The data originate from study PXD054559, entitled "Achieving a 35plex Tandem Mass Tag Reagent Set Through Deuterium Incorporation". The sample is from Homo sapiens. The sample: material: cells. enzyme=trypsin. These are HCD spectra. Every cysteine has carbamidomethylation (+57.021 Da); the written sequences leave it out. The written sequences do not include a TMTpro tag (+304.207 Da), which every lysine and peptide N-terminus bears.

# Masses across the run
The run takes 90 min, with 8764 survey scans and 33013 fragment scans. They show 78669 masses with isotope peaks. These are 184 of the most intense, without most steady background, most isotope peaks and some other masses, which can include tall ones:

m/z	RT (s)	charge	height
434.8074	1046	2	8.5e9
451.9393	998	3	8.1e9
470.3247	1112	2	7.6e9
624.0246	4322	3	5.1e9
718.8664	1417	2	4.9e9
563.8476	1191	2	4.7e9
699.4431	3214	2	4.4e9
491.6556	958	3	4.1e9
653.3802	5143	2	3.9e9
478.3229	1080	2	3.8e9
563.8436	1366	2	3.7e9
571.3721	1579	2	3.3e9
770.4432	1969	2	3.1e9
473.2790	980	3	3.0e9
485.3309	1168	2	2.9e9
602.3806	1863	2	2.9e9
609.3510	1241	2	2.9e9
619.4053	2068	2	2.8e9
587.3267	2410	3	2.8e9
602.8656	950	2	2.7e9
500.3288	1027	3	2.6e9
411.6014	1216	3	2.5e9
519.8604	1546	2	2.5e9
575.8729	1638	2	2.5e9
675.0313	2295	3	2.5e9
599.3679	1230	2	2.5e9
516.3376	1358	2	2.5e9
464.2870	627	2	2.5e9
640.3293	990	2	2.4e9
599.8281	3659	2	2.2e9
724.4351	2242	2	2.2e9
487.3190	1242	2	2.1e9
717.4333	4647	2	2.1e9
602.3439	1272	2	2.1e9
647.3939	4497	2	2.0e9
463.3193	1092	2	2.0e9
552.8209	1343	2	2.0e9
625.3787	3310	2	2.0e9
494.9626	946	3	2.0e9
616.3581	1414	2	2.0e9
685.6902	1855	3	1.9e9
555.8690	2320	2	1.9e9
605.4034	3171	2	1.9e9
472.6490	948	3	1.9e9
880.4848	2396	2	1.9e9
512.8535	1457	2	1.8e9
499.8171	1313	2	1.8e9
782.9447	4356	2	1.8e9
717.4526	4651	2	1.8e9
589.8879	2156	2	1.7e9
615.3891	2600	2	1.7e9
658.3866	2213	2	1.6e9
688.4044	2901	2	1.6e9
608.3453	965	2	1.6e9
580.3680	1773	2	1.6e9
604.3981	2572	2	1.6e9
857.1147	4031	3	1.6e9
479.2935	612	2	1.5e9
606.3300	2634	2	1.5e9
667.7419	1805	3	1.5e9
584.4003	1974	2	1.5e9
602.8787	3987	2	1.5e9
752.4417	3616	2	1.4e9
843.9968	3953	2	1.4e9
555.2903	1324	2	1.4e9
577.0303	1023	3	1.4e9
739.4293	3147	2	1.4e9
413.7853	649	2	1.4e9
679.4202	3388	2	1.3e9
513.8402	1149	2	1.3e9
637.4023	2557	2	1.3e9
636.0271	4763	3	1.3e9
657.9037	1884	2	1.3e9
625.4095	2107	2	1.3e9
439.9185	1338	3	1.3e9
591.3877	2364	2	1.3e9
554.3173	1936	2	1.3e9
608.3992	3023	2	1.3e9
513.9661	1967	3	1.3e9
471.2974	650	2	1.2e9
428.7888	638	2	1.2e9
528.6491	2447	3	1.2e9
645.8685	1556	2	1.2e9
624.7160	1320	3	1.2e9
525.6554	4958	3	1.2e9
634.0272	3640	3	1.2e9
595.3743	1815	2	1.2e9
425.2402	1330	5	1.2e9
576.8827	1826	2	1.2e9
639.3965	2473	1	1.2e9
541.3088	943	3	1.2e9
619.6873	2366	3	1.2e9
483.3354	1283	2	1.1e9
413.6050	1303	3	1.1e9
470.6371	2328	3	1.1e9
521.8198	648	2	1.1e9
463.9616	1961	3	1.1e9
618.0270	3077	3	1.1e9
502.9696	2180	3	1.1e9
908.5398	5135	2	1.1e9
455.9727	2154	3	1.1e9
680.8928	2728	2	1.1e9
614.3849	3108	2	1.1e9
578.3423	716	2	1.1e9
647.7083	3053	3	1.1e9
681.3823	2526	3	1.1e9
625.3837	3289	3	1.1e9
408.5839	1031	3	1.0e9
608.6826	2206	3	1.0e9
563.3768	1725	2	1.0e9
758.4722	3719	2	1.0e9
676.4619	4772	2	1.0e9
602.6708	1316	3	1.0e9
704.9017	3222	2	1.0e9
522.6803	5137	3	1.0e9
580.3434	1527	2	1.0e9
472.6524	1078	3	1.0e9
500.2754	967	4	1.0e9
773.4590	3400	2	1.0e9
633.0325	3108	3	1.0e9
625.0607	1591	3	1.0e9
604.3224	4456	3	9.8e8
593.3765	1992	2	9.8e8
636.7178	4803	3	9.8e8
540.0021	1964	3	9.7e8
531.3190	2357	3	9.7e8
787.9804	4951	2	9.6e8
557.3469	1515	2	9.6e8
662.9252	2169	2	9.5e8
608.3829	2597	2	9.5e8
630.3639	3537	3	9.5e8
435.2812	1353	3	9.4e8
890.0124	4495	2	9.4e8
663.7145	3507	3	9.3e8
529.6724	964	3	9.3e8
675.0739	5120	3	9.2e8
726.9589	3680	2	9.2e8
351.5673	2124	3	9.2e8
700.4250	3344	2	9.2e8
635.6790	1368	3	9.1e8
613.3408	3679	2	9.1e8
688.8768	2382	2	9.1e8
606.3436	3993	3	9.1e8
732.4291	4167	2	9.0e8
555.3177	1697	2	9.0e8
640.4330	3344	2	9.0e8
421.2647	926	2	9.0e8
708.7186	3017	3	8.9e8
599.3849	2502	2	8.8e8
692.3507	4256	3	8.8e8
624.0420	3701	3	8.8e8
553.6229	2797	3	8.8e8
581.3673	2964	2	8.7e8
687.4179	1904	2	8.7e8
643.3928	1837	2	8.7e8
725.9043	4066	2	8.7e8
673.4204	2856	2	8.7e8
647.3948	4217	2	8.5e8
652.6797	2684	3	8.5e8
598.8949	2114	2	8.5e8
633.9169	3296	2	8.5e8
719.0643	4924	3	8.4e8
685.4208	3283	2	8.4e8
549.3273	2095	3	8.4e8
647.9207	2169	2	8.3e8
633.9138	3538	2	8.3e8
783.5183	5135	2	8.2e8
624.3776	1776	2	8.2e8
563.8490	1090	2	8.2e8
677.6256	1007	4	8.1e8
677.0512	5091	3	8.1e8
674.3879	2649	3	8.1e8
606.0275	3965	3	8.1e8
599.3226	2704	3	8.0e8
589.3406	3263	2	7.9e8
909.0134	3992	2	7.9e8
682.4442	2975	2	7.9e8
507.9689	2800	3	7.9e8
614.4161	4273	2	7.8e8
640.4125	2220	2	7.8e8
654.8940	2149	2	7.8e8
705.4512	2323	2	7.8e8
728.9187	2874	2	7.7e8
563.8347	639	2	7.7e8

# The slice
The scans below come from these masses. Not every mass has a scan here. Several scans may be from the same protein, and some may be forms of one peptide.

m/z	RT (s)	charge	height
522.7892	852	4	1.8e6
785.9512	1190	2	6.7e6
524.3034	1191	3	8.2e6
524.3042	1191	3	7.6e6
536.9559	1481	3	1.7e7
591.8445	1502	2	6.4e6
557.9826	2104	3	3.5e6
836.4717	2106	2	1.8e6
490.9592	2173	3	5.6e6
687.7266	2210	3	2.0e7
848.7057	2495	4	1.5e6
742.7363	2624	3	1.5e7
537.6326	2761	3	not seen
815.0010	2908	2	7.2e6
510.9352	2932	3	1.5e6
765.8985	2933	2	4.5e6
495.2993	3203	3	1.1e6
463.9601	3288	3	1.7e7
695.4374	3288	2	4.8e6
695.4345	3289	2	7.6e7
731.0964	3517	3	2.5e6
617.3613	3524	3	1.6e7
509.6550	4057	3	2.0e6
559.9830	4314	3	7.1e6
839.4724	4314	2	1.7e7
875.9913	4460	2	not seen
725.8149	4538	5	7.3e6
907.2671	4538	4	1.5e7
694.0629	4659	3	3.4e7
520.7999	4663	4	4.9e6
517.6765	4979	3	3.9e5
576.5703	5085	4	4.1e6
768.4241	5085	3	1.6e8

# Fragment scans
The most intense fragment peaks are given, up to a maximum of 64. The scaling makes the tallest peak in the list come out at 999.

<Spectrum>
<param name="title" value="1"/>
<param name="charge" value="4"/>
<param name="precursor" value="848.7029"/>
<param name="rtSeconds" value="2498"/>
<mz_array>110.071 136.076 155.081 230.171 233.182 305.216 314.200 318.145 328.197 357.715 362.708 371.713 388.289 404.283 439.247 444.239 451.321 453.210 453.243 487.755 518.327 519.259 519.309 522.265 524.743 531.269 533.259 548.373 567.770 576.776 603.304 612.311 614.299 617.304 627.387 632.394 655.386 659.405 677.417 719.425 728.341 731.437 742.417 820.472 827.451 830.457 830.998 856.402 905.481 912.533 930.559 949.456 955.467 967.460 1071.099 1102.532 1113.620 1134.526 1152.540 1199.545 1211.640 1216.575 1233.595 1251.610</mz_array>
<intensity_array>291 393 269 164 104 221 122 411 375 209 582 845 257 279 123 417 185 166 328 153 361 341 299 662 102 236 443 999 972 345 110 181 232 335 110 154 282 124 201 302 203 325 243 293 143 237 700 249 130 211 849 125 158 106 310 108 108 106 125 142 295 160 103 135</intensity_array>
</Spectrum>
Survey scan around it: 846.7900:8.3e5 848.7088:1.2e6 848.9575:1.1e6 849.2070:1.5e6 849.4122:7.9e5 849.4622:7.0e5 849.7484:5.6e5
Ranking:
- VNHSYCSVPGYYPSNKPGVEPK	0.99
Interpreted peaks: 110.071 Imm-H | 136.076 Imm-Y | 155.081 int. PG | 305.216 intact tag | 318.145 int. PGY | 328.197 b3++ | 362.708 b4-H2O++ | 371.713 b4++ | 404.283 b1 | 444.239 b5-H2O++ | 451.321 y1 | 453.243 b5++ | 518.327 b2 | 524.743 b6-NH3++ | 533.259 b6++ | 548.373 y2 | 567.770 b7-H2O++ | 576.776 b7++ | 617.304 b8-H2O++ | 627.387 a3 | 655.386 b3 | 659.405 y3-H2O | 677.417 y3 | 731.437 int. PSNK | 742.417 b4 | 830.998 y10++ | 905.481 b5 | 912.533 y11++ | 930.559 y6 | 949.456 b14-H2O++ | 1071.099 y14++ | 1134.526 b7-H2O | 1152.540 b7 | 1233.595 b8-H2O | 1251.610 b8
Probable second peptide in the scan: QDSSTGSYSINFVQNPNNNR, 3+, precursor 849.41. Ions: 614.299 y5 | 728.341 y6 | 856.402 y7 | 955.467 y8 | 967.460 b7

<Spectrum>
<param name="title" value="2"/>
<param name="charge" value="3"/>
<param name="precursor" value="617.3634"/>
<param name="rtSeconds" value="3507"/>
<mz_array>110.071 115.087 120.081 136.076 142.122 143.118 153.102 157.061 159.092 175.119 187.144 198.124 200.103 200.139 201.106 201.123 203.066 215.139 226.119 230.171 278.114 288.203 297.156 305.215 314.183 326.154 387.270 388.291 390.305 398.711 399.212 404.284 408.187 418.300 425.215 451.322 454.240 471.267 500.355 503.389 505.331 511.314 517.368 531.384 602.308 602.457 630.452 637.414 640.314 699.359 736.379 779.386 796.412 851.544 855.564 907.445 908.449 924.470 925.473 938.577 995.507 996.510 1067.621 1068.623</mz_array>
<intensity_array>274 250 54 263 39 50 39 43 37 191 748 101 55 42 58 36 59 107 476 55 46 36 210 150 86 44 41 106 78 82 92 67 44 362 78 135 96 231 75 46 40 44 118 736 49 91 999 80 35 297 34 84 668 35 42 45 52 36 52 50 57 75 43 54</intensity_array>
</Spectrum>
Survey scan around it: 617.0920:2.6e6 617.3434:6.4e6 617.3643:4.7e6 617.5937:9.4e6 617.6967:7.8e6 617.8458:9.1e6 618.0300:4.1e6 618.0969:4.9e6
Ranking:
- LLVPQAQPPMPAQR	0.99
Interpreted peaks: 175.119 y1 | 198.124 int. PQ-CO | 200.103 int. QA | 226.119 int. PQ | 297.156 int. PQA | 305.215 intact tag | 326.154 int. PPM | 390.305 a1 | 398.711 y7++ | 418.300 b1 | 425.215 int. PQAQ | 454.240 y4-NH3 | 471.267 y4 | 503.389 a2 | 531.384 b2 | 602.308 y5 | 602.457 a3 | 630.452 b3 | 699.359 y6 | 779.386 y7-NH3 | 796.412 y7 | 855.564 b5 | 907.445 y8-NH3 | 924.470 y8 | 995.507 y9

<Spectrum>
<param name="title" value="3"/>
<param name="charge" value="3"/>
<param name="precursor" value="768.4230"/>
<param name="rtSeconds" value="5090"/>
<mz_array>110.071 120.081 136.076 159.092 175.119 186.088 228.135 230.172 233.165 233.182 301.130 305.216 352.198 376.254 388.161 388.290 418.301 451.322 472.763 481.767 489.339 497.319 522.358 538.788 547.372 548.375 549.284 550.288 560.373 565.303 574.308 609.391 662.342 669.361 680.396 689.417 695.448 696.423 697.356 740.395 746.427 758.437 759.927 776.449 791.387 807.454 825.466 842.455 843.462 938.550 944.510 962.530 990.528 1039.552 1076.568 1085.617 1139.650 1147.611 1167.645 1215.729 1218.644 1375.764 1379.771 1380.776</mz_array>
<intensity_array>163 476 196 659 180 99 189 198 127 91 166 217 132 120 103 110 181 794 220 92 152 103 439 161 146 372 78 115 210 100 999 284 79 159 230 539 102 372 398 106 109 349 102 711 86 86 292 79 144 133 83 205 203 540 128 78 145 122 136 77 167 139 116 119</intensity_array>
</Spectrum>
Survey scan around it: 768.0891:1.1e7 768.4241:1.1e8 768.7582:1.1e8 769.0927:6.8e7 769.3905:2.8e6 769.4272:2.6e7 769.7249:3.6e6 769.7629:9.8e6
Ranking:
- ALAESWNAAFLESSAK	0.99
Interpreted peaks: 120.081 Imm-F | 159.092 Imm-W | 186.088 int. NA | 301.130 int. WN | 305.216 intact tag | 376.254 b1 | 388.161 int. SWN | 451.322 y1 | 489.339 b2 | 522.358 y2 | 560.373 b3 | 609.391 y3 | 689.417 b4 | 696.423 y4 | 758.437 b5-H2O | 776.449 b5 | 807.454 y5-H2O | 825.466 y5 | 938.550 y6 | 944.510 b6-H2O | 962.530 b6 | 1076.568 b7 | 1085.617 y7 | 1147.611 b8 | 1218.644 b9

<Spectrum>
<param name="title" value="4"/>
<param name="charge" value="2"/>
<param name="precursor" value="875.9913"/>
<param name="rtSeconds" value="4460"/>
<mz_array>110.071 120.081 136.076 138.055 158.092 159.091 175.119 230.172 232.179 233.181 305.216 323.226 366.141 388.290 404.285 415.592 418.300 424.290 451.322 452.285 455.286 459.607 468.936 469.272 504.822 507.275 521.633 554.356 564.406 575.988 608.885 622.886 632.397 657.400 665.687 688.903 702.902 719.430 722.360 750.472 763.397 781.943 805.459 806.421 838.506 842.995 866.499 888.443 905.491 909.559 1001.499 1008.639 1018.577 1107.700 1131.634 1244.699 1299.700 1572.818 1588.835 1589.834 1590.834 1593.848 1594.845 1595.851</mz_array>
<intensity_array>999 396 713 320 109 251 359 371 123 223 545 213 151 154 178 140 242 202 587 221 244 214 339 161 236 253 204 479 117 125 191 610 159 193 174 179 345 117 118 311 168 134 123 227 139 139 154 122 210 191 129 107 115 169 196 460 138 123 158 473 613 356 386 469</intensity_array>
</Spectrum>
Ranking:
- SDIGEVILVGGMTR	0.90
Interpreted peaks: 158.092 y1-NH3 | 175.119 y1 | 305.216 intact tag | 507.275 b2 | 806.421 b5 | 905.491 b6 | 1018.577 b7 | 1131.634 y11 | 1244.699 y12

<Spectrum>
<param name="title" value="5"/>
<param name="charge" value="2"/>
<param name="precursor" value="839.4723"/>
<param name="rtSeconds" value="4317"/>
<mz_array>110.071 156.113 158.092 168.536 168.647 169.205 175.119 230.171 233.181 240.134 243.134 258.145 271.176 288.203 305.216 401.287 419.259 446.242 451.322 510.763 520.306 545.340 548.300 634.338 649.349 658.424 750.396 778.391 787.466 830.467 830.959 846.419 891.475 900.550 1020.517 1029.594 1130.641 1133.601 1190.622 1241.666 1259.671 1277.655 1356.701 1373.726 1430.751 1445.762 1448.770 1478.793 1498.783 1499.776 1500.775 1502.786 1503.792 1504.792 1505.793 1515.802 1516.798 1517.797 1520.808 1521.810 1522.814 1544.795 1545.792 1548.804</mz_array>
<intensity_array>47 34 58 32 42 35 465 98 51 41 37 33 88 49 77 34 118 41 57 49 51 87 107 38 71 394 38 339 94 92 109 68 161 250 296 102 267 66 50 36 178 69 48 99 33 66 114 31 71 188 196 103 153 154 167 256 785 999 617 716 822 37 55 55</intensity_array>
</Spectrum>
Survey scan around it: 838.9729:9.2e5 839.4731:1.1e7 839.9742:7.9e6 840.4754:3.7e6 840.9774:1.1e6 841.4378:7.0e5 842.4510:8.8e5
Ranking:
- NETEIELGSLLR	0.99
Interpreted peaks: 158.092 y1-NH3 | 175.119 y1 | 240.134 int. LGS-H2O | 258.145 int. LGS | 271.176 y2-NH3 | 288.203 y2 | 305.216 intact tag | 401.287 y3 | 419.259 b1 | 520.306 a2 | 545.340 y5 | 548.300 b2 | 649.349 b3 | 658.424 y6 | 750.396 a4 | 778.391 b4 | 787.466 y7 | 830.467 parent-H2O++ | 830.959 parent-NH3++ | 891.475 b5 | 900.550 y8 | 1020.517 b6 | 1029.594 y9 | 1130.641 y10 | 1133.601 b7 | 1190.622 b8 | 1241.666 y11-H2O | 1277.655 b9

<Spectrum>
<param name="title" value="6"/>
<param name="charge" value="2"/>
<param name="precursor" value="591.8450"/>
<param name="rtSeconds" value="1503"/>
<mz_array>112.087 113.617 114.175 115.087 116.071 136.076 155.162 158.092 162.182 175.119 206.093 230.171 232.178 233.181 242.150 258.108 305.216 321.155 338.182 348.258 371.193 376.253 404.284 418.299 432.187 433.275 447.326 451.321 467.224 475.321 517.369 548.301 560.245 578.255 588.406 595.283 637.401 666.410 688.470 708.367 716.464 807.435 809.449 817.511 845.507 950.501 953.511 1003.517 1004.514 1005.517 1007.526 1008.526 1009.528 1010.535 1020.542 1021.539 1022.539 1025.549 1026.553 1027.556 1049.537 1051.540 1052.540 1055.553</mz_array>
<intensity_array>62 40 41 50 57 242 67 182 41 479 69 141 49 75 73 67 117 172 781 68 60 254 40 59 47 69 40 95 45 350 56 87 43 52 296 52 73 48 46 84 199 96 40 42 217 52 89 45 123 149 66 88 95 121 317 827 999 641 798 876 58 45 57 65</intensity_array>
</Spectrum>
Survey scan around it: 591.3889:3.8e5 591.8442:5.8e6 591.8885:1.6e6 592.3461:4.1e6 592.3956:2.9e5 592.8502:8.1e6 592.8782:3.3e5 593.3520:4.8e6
Ranking:
- AVLQEYR	0.99
Interpreted peaks: 112.087 Imm-R-NH3 | 136.076 Imm-Y | 158.092 y1-NH3 | 175.119 y1 | 305.216 intact tag | 321.155 y2-NH3 | 338.182 y2 | 348.258 a1 | 371.193 int. LQE | 376.253 b1 | 447.326 a2 | 467.224 y3 | 475.321 b2 | 578.255 y4-NH3 | 588.406 b3 | 595.283 y4 | 688.470 a4 | 708.367 y5 | 716.464 b4 | 807.435 y6 | 817.511 a5 | 845.507 b5

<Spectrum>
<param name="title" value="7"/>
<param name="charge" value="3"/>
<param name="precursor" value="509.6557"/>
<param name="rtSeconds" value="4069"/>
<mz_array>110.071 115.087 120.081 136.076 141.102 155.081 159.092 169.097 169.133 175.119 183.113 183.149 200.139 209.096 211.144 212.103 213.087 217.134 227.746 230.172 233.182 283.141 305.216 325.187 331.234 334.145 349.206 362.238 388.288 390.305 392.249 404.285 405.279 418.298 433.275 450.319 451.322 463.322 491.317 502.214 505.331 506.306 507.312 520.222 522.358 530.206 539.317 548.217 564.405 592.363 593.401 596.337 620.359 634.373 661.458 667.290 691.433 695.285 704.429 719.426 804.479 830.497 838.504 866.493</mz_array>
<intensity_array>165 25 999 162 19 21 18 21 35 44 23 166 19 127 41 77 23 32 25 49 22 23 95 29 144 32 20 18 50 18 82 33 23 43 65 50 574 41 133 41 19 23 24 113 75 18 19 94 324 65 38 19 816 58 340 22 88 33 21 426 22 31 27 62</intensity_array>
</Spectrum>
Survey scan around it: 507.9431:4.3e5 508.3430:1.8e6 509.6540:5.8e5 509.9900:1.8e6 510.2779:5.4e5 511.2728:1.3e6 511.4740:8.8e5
Ranking:
- SVEVFPLK	0.99
Interpreted peaks: 120.081 Imm-F | 183.149 int. PL-CO | 211.144 int. PL | 305.216 intact tag | 331.234 y3++ | 392.249 b1 | 451.322 y1 | 463.322 a2 | 491.317 b2 | 564.405 y2 | 592.363 a3 | 620.359 b3 | 661.458 y3 | 691.433 a4 | 719.426 b4 | 838.504 a5 | 866.493 b5

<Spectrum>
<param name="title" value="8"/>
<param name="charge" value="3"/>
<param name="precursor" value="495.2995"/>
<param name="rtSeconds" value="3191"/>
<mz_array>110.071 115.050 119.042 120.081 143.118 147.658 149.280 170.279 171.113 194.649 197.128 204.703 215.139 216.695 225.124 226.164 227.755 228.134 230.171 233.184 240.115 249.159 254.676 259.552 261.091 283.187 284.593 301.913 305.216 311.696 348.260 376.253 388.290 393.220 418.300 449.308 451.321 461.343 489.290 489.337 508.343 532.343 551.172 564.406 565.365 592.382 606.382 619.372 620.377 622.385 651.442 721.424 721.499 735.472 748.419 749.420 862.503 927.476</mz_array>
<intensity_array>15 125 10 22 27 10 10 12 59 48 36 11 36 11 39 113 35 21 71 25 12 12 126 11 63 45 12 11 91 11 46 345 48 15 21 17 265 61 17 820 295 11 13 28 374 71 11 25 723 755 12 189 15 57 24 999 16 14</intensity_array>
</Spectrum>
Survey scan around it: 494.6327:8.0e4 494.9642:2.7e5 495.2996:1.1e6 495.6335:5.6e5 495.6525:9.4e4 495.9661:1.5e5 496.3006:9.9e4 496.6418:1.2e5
Ranking:
- ALMELGGGK	0.99
Interpreted peaks: 115.050 int. GG | 143.118 int. LG-CO | 171.113 int. LG | 226.164 y1++ | 228.134 int. LGG | 254.676 y2++ | 261.091 int. ME | 283.187 y3++ | 305.216 intact tag | 311.696 y4++ | 348.260 a1 | 376.253 b1 | 451.321 y1 | 461.343 a2 | 489.337 b2 | 508.343 y2 | 565.365 y3 | 592.382 a3 | 620.377 b3 | 622.385 y4 | 721.424 a4 | 735.472 y5 | 749.420 b4 | 862.503 b5

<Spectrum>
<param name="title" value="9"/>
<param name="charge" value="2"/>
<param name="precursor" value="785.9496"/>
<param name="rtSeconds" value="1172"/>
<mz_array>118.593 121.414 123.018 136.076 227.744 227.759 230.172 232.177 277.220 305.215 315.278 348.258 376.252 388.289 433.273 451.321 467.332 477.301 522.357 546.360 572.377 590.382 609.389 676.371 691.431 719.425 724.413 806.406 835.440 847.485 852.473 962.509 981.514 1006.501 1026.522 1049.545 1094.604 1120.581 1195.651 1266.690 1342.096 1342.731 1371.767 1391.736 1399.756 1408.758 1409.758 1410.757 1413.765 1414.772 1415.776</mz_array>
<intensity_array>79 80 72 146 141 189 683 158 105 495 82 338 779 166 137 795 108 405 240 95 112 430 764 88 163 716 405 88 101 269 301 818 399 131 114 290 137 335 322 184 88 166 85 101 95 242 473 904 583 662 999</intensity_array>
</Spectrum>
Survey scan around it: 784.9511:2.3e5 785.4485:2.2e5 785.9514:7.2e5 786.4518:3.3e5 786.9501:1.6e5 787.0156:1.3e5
Ranking:
- ATLEQDSAK	0.99
Interpreted peaks: 305.215 intact tag | 348.258 a1 | 376.252 b1 | 451.321 y1 | 477.301 b2 | 522.357 y2 | 572.377 b3-H2O | 590.382 b3 | 609.389 y3 | 691.431 a4 | 719.425 b4 | 724.413 y4 | 835.440 y5-NH3 | 847.485 b5 | 852.473 y5 | 962.509 b6 | 981.514 y6 | 1049.545 b7 | 1094.604 y7 | 1120.581 b8 | 1195.651 y8

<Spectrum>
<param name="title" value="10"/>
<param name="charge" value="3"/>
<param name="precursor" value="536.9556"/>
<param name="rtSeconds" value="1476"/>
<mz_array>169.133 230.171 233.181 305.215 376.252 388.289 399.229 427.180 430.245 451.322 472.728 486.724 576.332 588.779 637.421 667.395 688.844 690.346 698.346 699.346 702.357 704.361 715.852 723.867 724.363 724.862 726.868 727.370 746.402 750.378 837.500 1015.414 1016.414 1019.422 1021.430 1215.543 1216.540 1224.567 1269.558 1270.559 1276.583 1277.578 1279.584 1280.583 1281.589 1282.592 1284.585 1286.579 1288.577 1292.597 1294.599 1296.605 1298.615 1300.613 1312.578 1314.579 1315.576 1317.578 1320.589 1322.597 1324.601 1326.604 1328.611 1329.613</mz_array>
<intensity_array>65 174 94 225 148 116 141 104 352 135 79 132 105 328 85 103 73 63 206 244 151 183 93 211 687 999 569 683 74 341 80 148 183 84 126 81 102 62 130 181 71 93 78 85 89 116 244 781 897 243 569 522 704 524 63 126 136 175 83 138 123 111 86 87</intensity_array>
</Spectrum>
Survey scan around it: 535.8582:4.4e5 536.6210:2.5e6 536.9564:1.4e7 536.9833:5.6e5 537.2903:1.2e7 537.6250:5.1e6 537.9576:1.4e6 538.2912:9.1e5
Ranking: unidentified

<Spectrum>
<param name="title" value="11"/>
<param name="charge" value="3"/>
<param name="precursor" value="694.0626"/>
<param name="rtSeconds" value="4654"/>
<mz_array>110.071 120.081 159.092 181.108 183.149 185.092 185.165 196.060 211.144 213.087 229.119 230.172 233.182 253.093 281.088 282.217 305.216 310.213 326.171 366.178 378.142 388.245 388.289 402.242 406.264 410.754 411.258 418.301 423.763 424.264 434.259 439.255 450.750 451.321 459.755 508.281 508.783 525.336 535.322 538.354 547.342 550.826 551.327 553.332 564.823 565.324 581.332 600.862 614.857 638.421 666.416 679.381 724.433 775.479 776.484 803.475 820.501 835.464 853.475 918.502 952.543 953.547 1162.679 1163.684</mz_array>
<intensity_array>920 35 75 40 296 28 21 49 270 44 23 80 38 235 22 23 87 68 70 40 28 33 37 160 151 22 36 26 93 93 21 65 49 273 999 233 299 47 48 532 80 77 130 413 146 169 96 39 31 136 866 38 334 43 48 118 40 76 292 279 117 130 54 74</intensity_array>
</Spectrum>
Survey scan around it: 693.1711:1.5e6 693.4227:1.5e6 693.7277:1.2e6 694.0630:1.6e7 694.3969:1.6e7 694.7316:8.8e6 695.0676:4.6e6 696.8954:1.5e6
Ranking:
- TFLHDPLVEWSK	0.99
Interpreted peaks: 110.071 Imm-H | 120.081 Imm-F | 159.092 Imm-W | 183.149 int. PL-CO | 185.092 int. DP-CO | 211.144 int. PL | 213.087 int. DP | 229.119 int. VE | 253.093 int. HD | 305.216 intact tag | 310.213 int. PLV | 326.171 int. DPL | 366.178 int. LHD | 402.242 b4++ | 406.264 b1 | 439.255 int. PLVE | 450.750 b5-H2O++ | 451.321 y1 | 459.755 b5++ | 508.281 b6++ | 525.336 a2 | 535.322 b2-H2O | 538.354 y2 | 553.332 b2 | 564.823 b7++ | 565.324 b7++ isotope | 638.421 a3 | 666.416 b3 | 724.433 y3 | 775.479 a4 | 803.475 b4 | 835.464 y4-H2O | 853.475 y4 | 918.502 b5 | 952.543 y5 | 953.547 y5 isotope | 1162.679 y7 | 1163.684 y7 isotope

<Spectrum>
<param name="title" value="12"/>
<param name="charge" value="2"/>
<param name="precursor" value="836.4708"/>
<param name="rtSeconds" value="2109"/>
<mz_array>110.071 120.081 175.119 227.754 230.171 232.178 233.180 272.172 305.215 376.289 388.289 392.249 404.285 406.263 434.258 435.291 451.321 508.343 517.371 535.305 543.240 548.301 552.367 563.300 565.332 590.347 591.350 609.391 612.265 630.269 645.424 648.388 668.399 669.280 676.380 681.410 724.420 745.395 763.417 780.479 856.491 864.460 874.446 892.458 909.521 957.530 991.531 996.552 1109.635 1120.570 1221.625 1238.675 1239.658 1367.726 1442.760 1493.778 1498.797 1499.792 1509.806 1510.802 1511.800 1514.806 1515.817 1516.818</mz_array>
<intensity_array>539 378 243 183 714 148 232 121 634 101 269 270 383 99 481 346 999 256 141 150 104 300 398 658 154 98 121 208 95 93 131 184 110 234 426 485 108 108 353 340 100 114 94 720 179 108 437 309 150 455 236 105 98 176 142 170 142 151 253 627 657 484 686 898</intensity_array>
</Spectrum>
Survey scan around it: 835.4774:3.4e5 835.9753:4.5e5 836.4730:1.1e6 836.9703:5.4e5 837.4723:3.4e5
Ranking:
- EELSEVETK	0.99
Interpreted peaks: 305.215 intact tag | 406.263 a1 | 434.258 b1 | 451.321 y1 | 535.305 a2 | 552.367 y2 | 563.300 b2 | 648.388 a3 | 676.380 b3 | 681.410 y3 | 763.417 b4 | 780.479 y4 | 864.460 a5 | 874.446 b5-H2O | 892.458 b5 | 909.521 y5 | 991.531 b6 | 996.552 y6 | 1109.635 y7 | 1120.570 b7 | 1221.625 b8 | 1238.675 y8

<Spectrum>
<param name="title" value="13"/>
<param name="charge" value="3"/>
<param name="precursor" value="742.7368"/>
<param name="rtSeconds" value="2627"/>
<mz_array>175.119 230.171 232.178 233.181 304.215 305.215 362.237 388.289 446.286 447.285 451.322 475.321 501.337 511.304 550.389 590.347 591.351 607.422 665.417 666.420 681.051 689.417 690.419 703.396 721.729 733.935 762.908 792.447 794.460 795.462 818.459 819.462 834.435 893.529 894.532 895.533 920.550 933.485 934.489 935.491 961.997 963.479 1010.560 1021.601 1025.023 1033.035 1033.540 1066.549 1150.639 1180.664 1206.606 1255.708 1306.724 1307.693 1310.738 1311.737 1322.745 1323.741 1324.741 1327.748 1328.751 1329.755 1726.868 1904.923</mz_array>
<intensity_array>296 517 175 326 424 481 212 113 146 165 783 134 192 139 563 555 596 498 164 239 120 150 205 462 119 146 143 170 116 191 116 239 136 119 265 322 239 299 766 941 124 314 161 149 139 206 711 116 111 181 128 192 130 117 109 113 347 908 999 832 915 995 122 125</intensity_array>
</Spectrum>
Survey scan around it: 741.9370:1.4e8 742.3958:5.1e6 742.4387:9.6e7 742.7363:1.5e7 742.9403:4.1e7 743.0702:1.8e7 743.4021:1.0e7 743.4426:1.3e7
Ranking:
- PVSDMELETPTDKR	0.90
Interpreted peaks: 175.119 y1 | 304.215 y2++ | 305.215 intact tag | 501.337 b2 | 511.304 y6++ | 607.422 y2 | 703.396 b4 | 834.435 b5 | 920.550 y5 | 935.491 a6 | 963.479 b6 | 1021.601 y6 | 1150.639 y7

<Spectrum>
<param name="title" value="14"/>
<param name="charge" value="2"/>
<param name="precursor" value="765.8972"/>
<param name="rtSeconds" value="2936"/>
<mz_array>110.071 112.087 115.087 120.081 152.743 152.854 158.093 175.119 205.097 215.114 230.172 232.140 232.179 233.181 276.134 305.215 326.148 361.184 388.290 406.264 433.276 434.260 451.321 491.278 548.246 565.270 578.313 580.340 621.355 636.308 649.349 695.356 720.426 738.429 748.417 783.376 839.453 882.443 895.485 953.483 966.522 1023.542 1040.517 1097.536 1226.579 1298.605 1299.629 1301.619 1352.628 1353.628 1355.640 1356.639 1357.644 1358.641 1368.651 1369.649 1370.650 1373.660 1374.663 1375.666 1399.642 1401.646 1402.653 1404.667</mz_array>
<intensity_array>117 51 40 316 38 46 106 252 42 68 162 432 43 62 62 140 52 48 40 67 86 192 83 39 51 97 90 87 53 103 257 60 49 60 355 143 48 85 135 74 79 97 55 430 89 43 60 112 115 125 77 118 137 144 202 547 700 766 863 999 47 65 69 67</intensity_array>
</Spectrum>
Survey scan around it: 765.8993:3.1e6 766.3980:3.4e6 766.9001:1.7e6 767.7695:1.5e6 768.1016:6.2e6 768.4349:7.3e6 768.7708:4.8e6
Ranking:
- EGSAVFAGFEGR	0.99
Interpreted peaks: 112.087 Imm-R-NH3 | 120.081 Imm-F | 158.093 y1-NH3 | 175.119 y1 | 215.114 y2-NH3 | 232.140 y2 | 276.134 int. FAG | 305.215 intact tag | 361.184 y3 | 406.264 a1 | 434.260 b1 | 491.278 b2 | 548.246 y5-NH3 | 565.270 y5 | 578.313 b3 | 621.355 a4 | 636.308 y6 | 649.349 b4 | 720.426 a5 | 748.417 b5 | 783.376 y7 | 882.443 y8 | 895.485 b6 | 953.483 y9 | 966.522 b7 | 1023.542 b8 | 1040.517 y10 | 1097.536 y11

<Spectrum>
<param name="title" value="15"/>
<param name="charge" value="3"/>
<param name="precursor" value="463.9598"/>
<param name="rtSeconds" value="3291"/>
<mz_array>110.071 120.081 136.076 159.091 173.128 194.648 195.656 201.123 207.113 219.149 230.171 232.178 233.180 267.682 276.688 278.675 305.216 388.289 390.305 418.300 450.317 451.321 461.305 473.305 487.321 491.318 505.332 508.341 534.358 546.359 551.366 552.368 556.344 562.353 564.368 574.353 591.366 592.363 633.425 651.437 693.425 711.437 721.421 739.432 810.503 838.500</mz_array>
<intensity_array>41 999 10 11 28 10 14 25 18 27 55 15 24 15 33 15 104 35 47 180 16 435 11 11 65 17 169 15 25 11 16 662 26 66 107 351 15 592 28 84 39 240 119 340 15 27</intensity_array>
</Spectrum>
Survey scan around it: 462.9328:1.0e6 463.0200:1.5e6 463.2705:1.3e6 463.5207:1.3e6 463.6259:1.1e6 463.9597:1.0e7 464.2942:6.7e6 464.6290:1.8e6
Ranking:
- LSSFVTK	0.99
Interpreted peaks: 120.081 Imm-F | 173.128 int. VT-CO | 201.123 int. VT | 267.682 y2-H2O++ | 276.688 y2++ | 305.216 intact tag | 390.305 a1 | 418.300 b1 | 451.321 y1 | 487.321 b2-H2O | 505.332 b2 | 534.358 y2-H2O | 552.368 y2 | 564.368 a3 | 574.353 b3-H2O | 592.363 b3 | 633.425 y3-H2O | 651.437 y3 | 711.437 a4 | 721.421 b4-H2O | 739.432 b4 | 810.503 a5 | 838.500 b5

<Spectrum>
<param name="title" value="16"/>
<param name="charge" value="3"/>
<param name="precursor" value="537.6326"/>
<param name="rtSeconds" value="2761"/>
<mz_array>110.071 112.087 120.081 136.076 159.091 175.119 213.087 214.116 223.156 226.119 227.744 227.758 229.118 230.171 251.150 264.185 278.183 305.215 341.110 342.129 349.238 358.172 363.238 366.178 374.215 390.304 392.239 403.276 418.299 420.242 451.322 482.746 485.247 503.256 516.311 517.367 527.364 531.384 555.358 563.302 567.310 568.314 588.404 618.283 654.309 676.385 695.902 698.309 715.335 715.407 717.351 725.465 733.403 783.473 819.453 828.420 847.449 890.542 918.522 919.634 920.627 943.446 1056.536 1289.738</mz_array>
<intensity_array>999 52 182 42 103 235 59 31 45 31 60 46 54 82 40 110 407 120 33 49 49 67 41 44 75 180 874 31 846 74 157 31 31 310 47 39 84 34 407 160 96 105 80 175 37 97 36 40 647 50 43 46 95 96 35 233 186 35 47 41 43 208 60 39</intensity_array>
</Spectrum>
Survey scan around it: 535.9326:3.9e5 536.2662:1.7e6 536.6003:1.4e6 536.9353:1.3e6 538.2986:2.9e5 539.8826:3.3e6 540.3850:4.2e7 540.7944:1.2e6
Ranking:
- IHIDLPN(deam)EQAR	0.99
Interpreted peaks: 110.071 Imm-H | 112.087 Imm-R-NH3 | 175.119 y1 | 213.087 int. PN(deam) | 223.156 int. HI-CO | 229.118 int. ID | 251.150 int. HI | 278.183 b2++ | 305.215 intact tag | 342.129 int. PN(deam)E | 358.172 y6++ | 366.178 int. HID | 374.215 y3 | 390.304 a1 | 392.239 b4++ | 418.299 b1 | 485.247 y4-H2O | 503.256 y4 | 527.364 a2 | 555.358 b2 | 618.283 y5 | 698.309 y6-NH3 | 715.335 y6 | 783.473 b4 | 828.420 y7 | 943.446 y8 | 1056.536 y9

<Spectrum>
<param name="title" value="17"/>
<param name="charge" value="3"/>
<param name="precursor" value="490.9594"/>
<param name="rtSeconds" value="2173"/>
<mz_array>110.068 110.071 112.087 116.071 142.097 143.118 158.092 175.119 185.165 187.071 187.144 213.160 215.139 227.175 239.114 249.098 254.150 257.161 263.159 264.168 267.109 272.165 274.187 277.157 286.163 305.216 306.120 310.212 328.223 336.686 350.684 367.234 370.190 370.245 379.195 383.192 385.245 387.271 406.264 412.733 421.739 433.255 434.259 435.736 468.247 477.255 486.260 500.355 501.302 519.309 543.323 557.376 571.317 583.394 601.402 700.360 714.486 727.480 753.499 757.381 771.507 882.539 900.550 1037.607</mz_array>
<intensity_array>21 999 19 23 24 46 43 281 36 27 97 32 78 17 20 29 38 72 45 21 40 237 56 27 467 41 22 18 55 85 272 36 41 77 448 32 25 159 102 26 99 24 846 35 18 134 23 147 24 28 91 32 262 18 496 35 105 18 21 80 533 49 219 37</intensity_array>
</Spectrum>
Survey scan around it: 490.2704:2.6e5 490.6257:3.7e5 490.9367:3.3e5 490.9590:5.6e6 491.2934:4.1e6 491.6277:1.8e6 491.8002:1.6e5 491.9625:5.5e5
Ranking:
- EHEGITILVR	0.99
Interpreted peaks: 110.071 Imm-H | 112.087 Imm-R-NH3 | 158.092 y1-NH3 | 175.119 y1 | 185.165 int. LV-CO | 187.071 int. EG | 187.144 int. IT-CO | 213.160 int. LV | 215.139 int. IT | 227.175 int. IL | 239.114 int. HE-CO | 249.098 int. HE-H2O | 257.161 y2-NH3 | 267.109 int. HE | 274.187 y2 | 277.157 b2-H2O++ | 286.163 b2++ | 305.216 intact tag | 310.212 int. ITI-H2O | 328.223 int. ITI | 350.684 b3++ | 370.190 b4-H2O++ | 370.245 y3-NH3 | 379.195 b4++ | 385.245 int. GITI | 387.271 y3 | 406.264 a1 | 434.259 b1 | 435.736 b5++ | 477.255 b6-H2O++ | 486.260 b6++ | 500.355 y4 | 519.309 y9++ | 543.323 a2 | 571.317 b2 | 583.394 y5-H2O | 601.402 y5 | 700.360 b3 | 714.486 y6 | 753.499 y7-H2O | 757.381 b4 | 771.507 y7 | 882.539 y8-H2O | 900.550 y8 | 1037.607 y9

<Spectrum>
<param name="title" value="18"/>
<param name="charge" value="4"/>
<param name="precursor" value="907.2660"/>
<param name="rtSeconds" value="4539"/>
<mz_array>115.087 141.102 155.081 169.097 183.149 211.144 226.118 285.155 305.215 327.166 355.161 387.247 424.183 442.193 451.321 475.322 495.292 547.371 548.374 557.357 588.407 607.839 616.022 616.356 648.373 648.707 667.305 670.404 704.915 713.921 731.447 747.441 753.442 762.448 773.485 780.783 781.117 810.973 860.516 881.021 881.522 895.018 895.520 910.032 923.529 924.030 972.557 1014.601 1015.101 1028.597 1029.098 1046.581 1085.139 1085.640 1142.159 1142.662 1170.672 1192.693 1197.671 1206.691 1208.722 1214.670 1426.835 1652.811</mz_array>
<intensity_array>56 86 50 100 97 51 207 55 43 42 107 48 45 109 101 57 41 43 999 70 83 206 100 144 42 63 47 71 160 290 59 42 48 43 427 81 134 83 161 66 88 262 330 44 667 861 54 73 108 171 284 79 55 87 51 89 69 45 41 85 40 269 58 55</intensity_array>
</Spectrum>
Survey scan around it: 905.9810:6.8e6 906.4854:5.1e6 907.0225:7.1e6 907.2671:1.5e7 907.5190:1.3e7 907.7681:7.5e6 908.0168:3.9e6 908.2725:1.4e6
Ranking:
- GLLAQGLRPESPPPAGPLLNGAPAGESPQPK as its M+1 isotope	0.95
Interpreted peaks: 141.102 int. PA-CO | 155.081 int. GP | 169.097 int. PA | 183.149 int. PL-CO | 211.144 int. PL | 226.118 int. PQ | 285.155 int. LNG | 305.215 intact tag | 355.161 int. PAGE | 387.247 y4++ | 442.193 int. ESPQ | 451.321 y1 | 475.322 b2 | 495.292 int. PLLNG | 548.374 y2 | 557.357 b8++ | 588.407 b3 | 607.839 y9++ | 670.404 b10++ | 704.915 b11-H2O++ | 713.921 b11++ | 753.442 b12-H2O++ | 762.448 b12++ | 773.485 y4 | 810.973 b13++ | 860.516 y5 | 895.018 b15++ | 895.520 b15++ isotope | 923.529 b16++ | 924.030 b16++ isotope | 1028.597 b18++ | 1029.098 b18++ isotope | 1046.581 y7 | 1085.139 b19++ | 1085.640 b19++ isotope | 1142.159 b20++ | 1142.662 b20++ isotope | 1170.672 b21++ | 1197.671 b22-NH3++ | 1214.670 y9 | 1426.835 b11

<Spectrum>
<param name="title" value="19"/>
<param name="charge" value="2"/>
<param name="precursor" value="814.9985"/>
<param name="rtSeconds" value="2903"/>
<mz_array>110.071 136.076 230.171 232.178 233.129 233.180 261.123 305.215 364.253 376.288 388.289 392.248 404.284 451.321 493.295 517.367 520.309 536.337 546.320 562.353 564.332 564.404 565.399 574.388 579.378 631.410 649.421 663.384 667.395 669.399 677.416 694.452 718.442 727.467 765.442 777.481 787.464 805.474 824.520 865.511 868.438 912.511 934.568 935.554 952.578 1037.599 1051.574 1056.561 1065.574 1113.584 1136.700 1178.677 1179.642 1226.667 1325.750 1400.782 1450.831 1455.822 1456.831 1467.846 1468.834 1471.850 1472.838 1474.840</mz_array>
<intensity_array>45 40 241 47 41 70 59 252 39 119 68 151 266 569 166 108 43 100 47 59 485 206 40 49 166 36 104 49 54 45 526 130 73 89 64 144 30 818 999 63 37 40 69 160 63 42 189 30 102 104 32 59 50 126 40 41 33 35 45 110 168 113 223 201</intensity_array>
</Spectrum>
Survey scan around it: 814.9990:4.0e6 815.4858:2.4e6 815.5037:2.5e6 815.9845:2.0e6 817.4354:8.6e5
Ranking:
- STALQPYIK	0.99
Interpreted peaks: 136.076 Imm-Y | 233.129 int. PY-CO | 261.123 int. PY | 305.215 intact tag | 364.253 a1 | 392.248 b1 | 451.321 y1 | 493.295 b2 | 536.337 a3 | 546.320 b3-H2O | 564.332 b3 | 564.404 y2 | 649.421 a4 | 677.416 b4 | 727.467 y3 | 777.481 a5 | 787.464 b5-H2O | 805.474 b5 | 824.520 y4 | 935.554 y5-NH3 | 952.578 y5 | 1136.700 y7 | 1178.677 b8

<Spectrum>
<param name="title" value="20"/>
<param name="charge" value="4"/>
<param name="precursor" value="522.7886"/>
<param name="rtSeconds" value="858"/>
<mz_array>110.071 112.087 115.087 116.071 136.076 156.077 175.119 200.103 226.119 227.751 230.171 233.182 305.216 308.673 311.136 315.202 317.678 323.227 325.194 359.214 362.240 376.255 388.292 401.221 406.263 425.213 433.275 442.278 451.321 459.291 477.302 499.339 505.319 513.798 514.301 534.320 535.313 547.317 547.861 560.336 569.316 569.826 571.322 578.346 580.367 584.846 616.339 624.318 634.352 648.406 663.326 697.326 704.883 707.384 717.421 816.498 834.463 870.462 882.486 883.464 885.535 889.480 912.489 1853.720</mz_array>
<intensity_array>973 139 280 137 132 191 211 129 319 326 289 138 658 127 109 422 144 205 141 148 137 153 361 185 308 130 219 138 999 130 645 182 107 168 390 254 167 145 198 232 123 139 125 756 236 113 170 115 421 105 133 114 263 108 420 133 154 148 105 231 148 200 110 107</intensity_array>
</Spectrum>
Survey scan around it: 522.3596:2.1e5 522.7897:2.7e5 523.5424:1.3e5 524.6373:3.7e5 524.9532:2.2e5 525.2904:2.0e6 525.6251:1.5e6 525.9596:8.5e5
Ranking: unknown

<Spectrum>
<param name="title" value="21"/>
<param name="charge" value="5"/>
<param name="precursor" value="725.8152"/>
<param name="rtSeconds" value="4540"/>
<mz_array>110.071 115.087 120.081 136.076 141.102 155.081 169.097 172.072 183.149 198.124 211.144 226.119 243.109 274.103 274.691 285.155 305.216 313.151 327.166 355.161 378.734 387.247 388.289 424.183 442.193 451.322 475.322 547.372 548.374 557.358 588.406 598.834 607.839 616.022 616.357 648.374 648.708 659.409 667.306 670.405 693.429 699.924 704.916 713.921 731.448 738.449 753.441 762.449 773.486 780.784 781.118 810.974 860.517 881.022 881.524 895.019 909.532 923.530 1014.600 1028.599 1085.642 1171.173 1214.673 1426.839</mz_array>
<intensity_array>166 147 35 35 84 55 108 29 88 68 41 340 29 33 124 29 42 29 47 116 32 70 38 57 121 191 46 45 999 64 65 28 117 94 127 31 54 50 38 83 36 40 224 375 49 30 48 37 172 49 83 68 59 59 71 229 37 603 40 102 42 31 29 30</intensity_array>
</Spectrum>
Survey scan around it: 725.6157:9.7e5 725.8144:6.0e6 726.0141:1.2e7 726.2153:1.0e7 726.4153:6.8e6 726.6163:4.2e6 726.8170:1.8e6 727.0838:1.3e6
Ranking:
- GLLAQGLRPESPPPAGPLLNGAPAGESPQPK	0.99
Interpreted peaks: 141.102 int. PA-CO | 155.081 int. GP | 169.097 int. PA | 172.072 int. NG | 183.149 int. PL-CO | 198.124 int. PQ-CO | 211.144 int. PL | 226.119 int. PQ | 243.109 int. NGA | 274.103 int. GES | 274.691 y2++ | 285.155 int. LNG | 305.216 intact tag | 313.151 int. SPQ | 355.161 int. PAGE | 378.734 y4-NH3++ | 387.247 y4++ | 442.193 int. ESPQ | 451.322 y1 | 475.322 b2 | 548.374 y2 | 557.358 b8++ | 588.406 b3 | 598.834 y9-H2O++ | 607.839 y9++ | 659.409 y3-NH3 | 670.405 b10++ | 704.916 b11-H2O++ | 713.921 b11++ | 753.441 b12-H2O++ | 762.449 b12++ | 773.486 y4 | 810.974 b13++ | 860.517 y5 | 895.019 b15++ | 923.530 b16++ | 1028.599 b18++ | 1214.673 y9 | 1426.839 b11

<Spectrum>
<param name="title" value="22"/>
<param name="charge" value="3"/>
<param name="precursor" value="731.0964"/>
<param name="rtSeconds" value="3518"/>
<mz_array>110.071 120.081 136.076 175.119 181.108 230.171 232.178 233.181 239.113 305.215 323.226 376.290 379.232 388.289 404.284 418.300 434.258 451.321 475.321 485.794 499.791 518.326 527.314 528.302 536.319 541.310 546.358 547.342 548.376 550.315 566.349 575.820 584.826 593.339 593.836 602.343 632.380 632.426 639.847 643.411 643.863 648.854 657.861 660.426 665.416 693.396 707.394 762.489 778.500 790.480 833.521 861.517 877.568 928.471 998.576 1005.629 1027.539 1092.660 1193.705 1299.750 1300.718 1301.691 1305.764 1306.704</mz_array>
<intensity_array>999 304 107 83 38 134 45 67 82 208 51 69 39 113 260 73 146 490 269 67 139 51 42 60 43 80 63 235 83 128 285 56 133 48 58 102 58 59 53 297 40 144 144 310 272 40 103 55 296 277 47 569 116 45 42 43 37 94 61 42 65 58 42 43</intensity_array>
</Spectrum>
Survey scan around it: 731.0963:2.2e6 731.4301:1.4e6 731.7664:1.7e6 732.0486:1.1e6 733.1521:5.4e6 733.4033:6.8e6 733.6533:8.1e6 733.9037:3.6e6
Ranking:
- VAPAFAHTSQVLVDK	0.99
Interpreted peaks: 110.071 Imm-H | 120.081 Imm-F | 239.113 int. HT | 305.215 intact tag | 376.290 a1 | 404.284 b1 | 451.321 y1 | 475.321 b2 | 499.791 b7++ | 541.310 b8-H2O++ | 550.315 b8++ | 566.349 y2 | 584.826 b9-H2O++ | 593.836 b9++ | 643.411 b4 | 648.854 b10-H2O++ | 657.861 b10++ | 665.416 y3 | 707.394 b11++ | 762.489 a5 | 778.500 y4 | 790.480 b5 | 833.521 a6 | 861.517 b6 | 877.568 y5 | 998.576 b7 | 1005.629 y6 | 1092.660 y7 | 1193.705 y8

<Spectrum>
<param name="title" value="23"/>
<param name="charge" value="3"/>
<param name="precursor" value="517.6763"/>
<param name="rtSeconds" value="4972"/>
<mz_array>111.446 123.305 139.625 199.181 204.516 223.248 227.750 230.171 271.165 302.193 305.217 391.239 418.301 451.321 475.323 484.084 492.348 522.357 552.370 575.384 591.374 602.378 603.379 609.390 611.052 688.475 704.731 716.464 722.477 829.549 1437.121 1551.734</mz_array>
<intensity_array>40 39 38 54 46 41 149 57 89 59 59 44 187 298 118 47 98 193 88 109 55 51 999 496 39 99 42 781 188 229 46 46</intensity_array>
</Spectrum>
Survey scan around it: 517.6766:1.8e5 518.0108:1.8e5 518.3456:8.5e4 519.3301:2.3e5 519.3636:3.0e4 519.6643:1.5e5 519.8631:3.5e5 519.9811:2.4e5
Ranking:
- LGQLLLSAK	0.99
Interpreted peaks: 305.217 intact tag | 418.301 b1 | 451.321 y1 | 475.323 b2 | 522.357 y2 | 575.384 a3 | 591.374 y3-H2O | 603.379 b3 | 609.390 y3 | 716.464 b4 | 722.477 y4 | 829.549 b5

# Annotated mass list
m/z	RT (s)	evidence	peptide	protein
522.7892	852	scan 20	unassigned	-
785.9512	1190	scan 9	ATLEQDSAK	EEA1
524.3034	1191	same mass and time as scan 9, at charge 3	ATLEQDSAK	EEA1
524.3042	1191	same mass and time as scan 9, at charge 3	ATLEQDSAK	EEA1
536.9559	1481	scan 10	unassigned	-
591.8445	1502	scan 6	AVLQEYR	ATR
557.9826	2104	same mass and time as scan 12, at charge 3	EELSEVETK	EEA1
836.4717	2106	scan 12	EELSEVETK	EEA1
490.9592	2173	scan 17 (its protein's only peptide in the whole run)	EHEGITILVR	RALGAPA2 (rests on one peptide)
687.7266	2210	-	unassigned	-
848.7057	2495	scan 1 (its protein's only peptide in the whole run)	VNHSYCSVPGYYPSNKPGVEPK	PIAS4 (rests on one peptide)
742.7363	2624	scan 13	PVSDMELETPTDKR	CAD
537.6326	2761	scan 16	IHIDLPN(deam)EQAR	PSMC6
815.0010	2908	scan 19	STALQPYIK	ARHGAP35
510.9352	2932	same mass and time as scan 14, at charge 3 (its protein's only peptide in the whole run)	EGSAVFAGFEGR	MSL3 (rests on one peptide)
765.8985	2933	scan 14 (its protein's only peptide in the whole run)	EGSAVFAGFEGR	MSL3 (rests on one peptide)
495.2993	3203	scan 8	ALMELGGGK	FAM171A1
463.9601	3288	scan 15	LSSFVTK	CAD (or a close relative)
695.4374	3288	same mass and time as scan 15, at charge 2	LSSFVTK	CAD (or a close relative)
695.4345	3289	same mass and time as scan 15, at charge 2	LSSFVTK	CAD (or a close relative)
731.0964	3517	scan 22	VAPAFAHTSQVLVDK	CAD
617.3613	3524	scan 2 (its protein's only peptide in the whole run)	LLVPQAQPPMPAQR	SMARCD2 (rests on one peptide)
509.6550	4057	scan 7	SVEVFPLK	FAM171A1
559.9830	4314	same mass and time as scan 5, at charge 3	NETEIELGSLLR	ATR
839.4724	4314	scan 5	NETEIELGSLLR	ATR
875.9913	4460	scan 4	SDIGEVILVGGMTR	HSPA9
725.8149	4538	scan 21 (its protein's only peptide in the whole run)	GLLAQGLRPESPPPAGPLLNGAPAGESPQPK	NIBAN2 (rests on one peptide)
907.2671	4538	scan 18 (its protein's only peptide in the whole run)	GLLAQGLRPESPPPAGPLLNGAPAGESPQPK as its M+1 isotope	NIBAN2 (rests on one peptide)
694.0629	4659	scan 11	TFLHDPLVEWSK	ATR
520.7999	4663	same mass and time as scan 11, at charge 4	TFLHDPLVEWSK	ATR
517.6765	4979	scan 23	LGQLLLSAK	ATR
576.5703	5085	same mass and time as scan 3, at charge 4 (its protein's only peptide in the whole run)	ALAESWNAAFLESSAK	RHEB (rests on one peptide)
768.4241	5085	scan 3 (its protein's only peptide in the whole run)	ALAESWNAAFLESSAK	RHEB (rests on one peptide)

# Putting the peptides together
- Scans 5, 6, 11 and 23: 4 peptides of Serine/threonine-protein kinase ATR (ATR, Q13535). These scans cover residues 1058-1069, 1266-1272, 1804-1812 and 2556-2567 of its 2644 residues.
- Scans 7 and 8: 2 peptides of Protein FAM171A1 (FAM171A1, Q5VUB5). These scans cover residues 460-467 and 692-700 of its 890 residues.
- Scans 9 and 12: 2 peptides of Early endosome antigen 1 (EEA1, Q15075). These scans cover residues 379-387 and 1085-1093 of its 1411 residues.
- Scans 13, 15 and 22: 3 peptides of Multifunctional protein CAD (CAD, P27708). These scans cover residues 578-592, 796-809 and 1405-1411 of its 2225 residues. 1 of the peptides could also come from a close relative.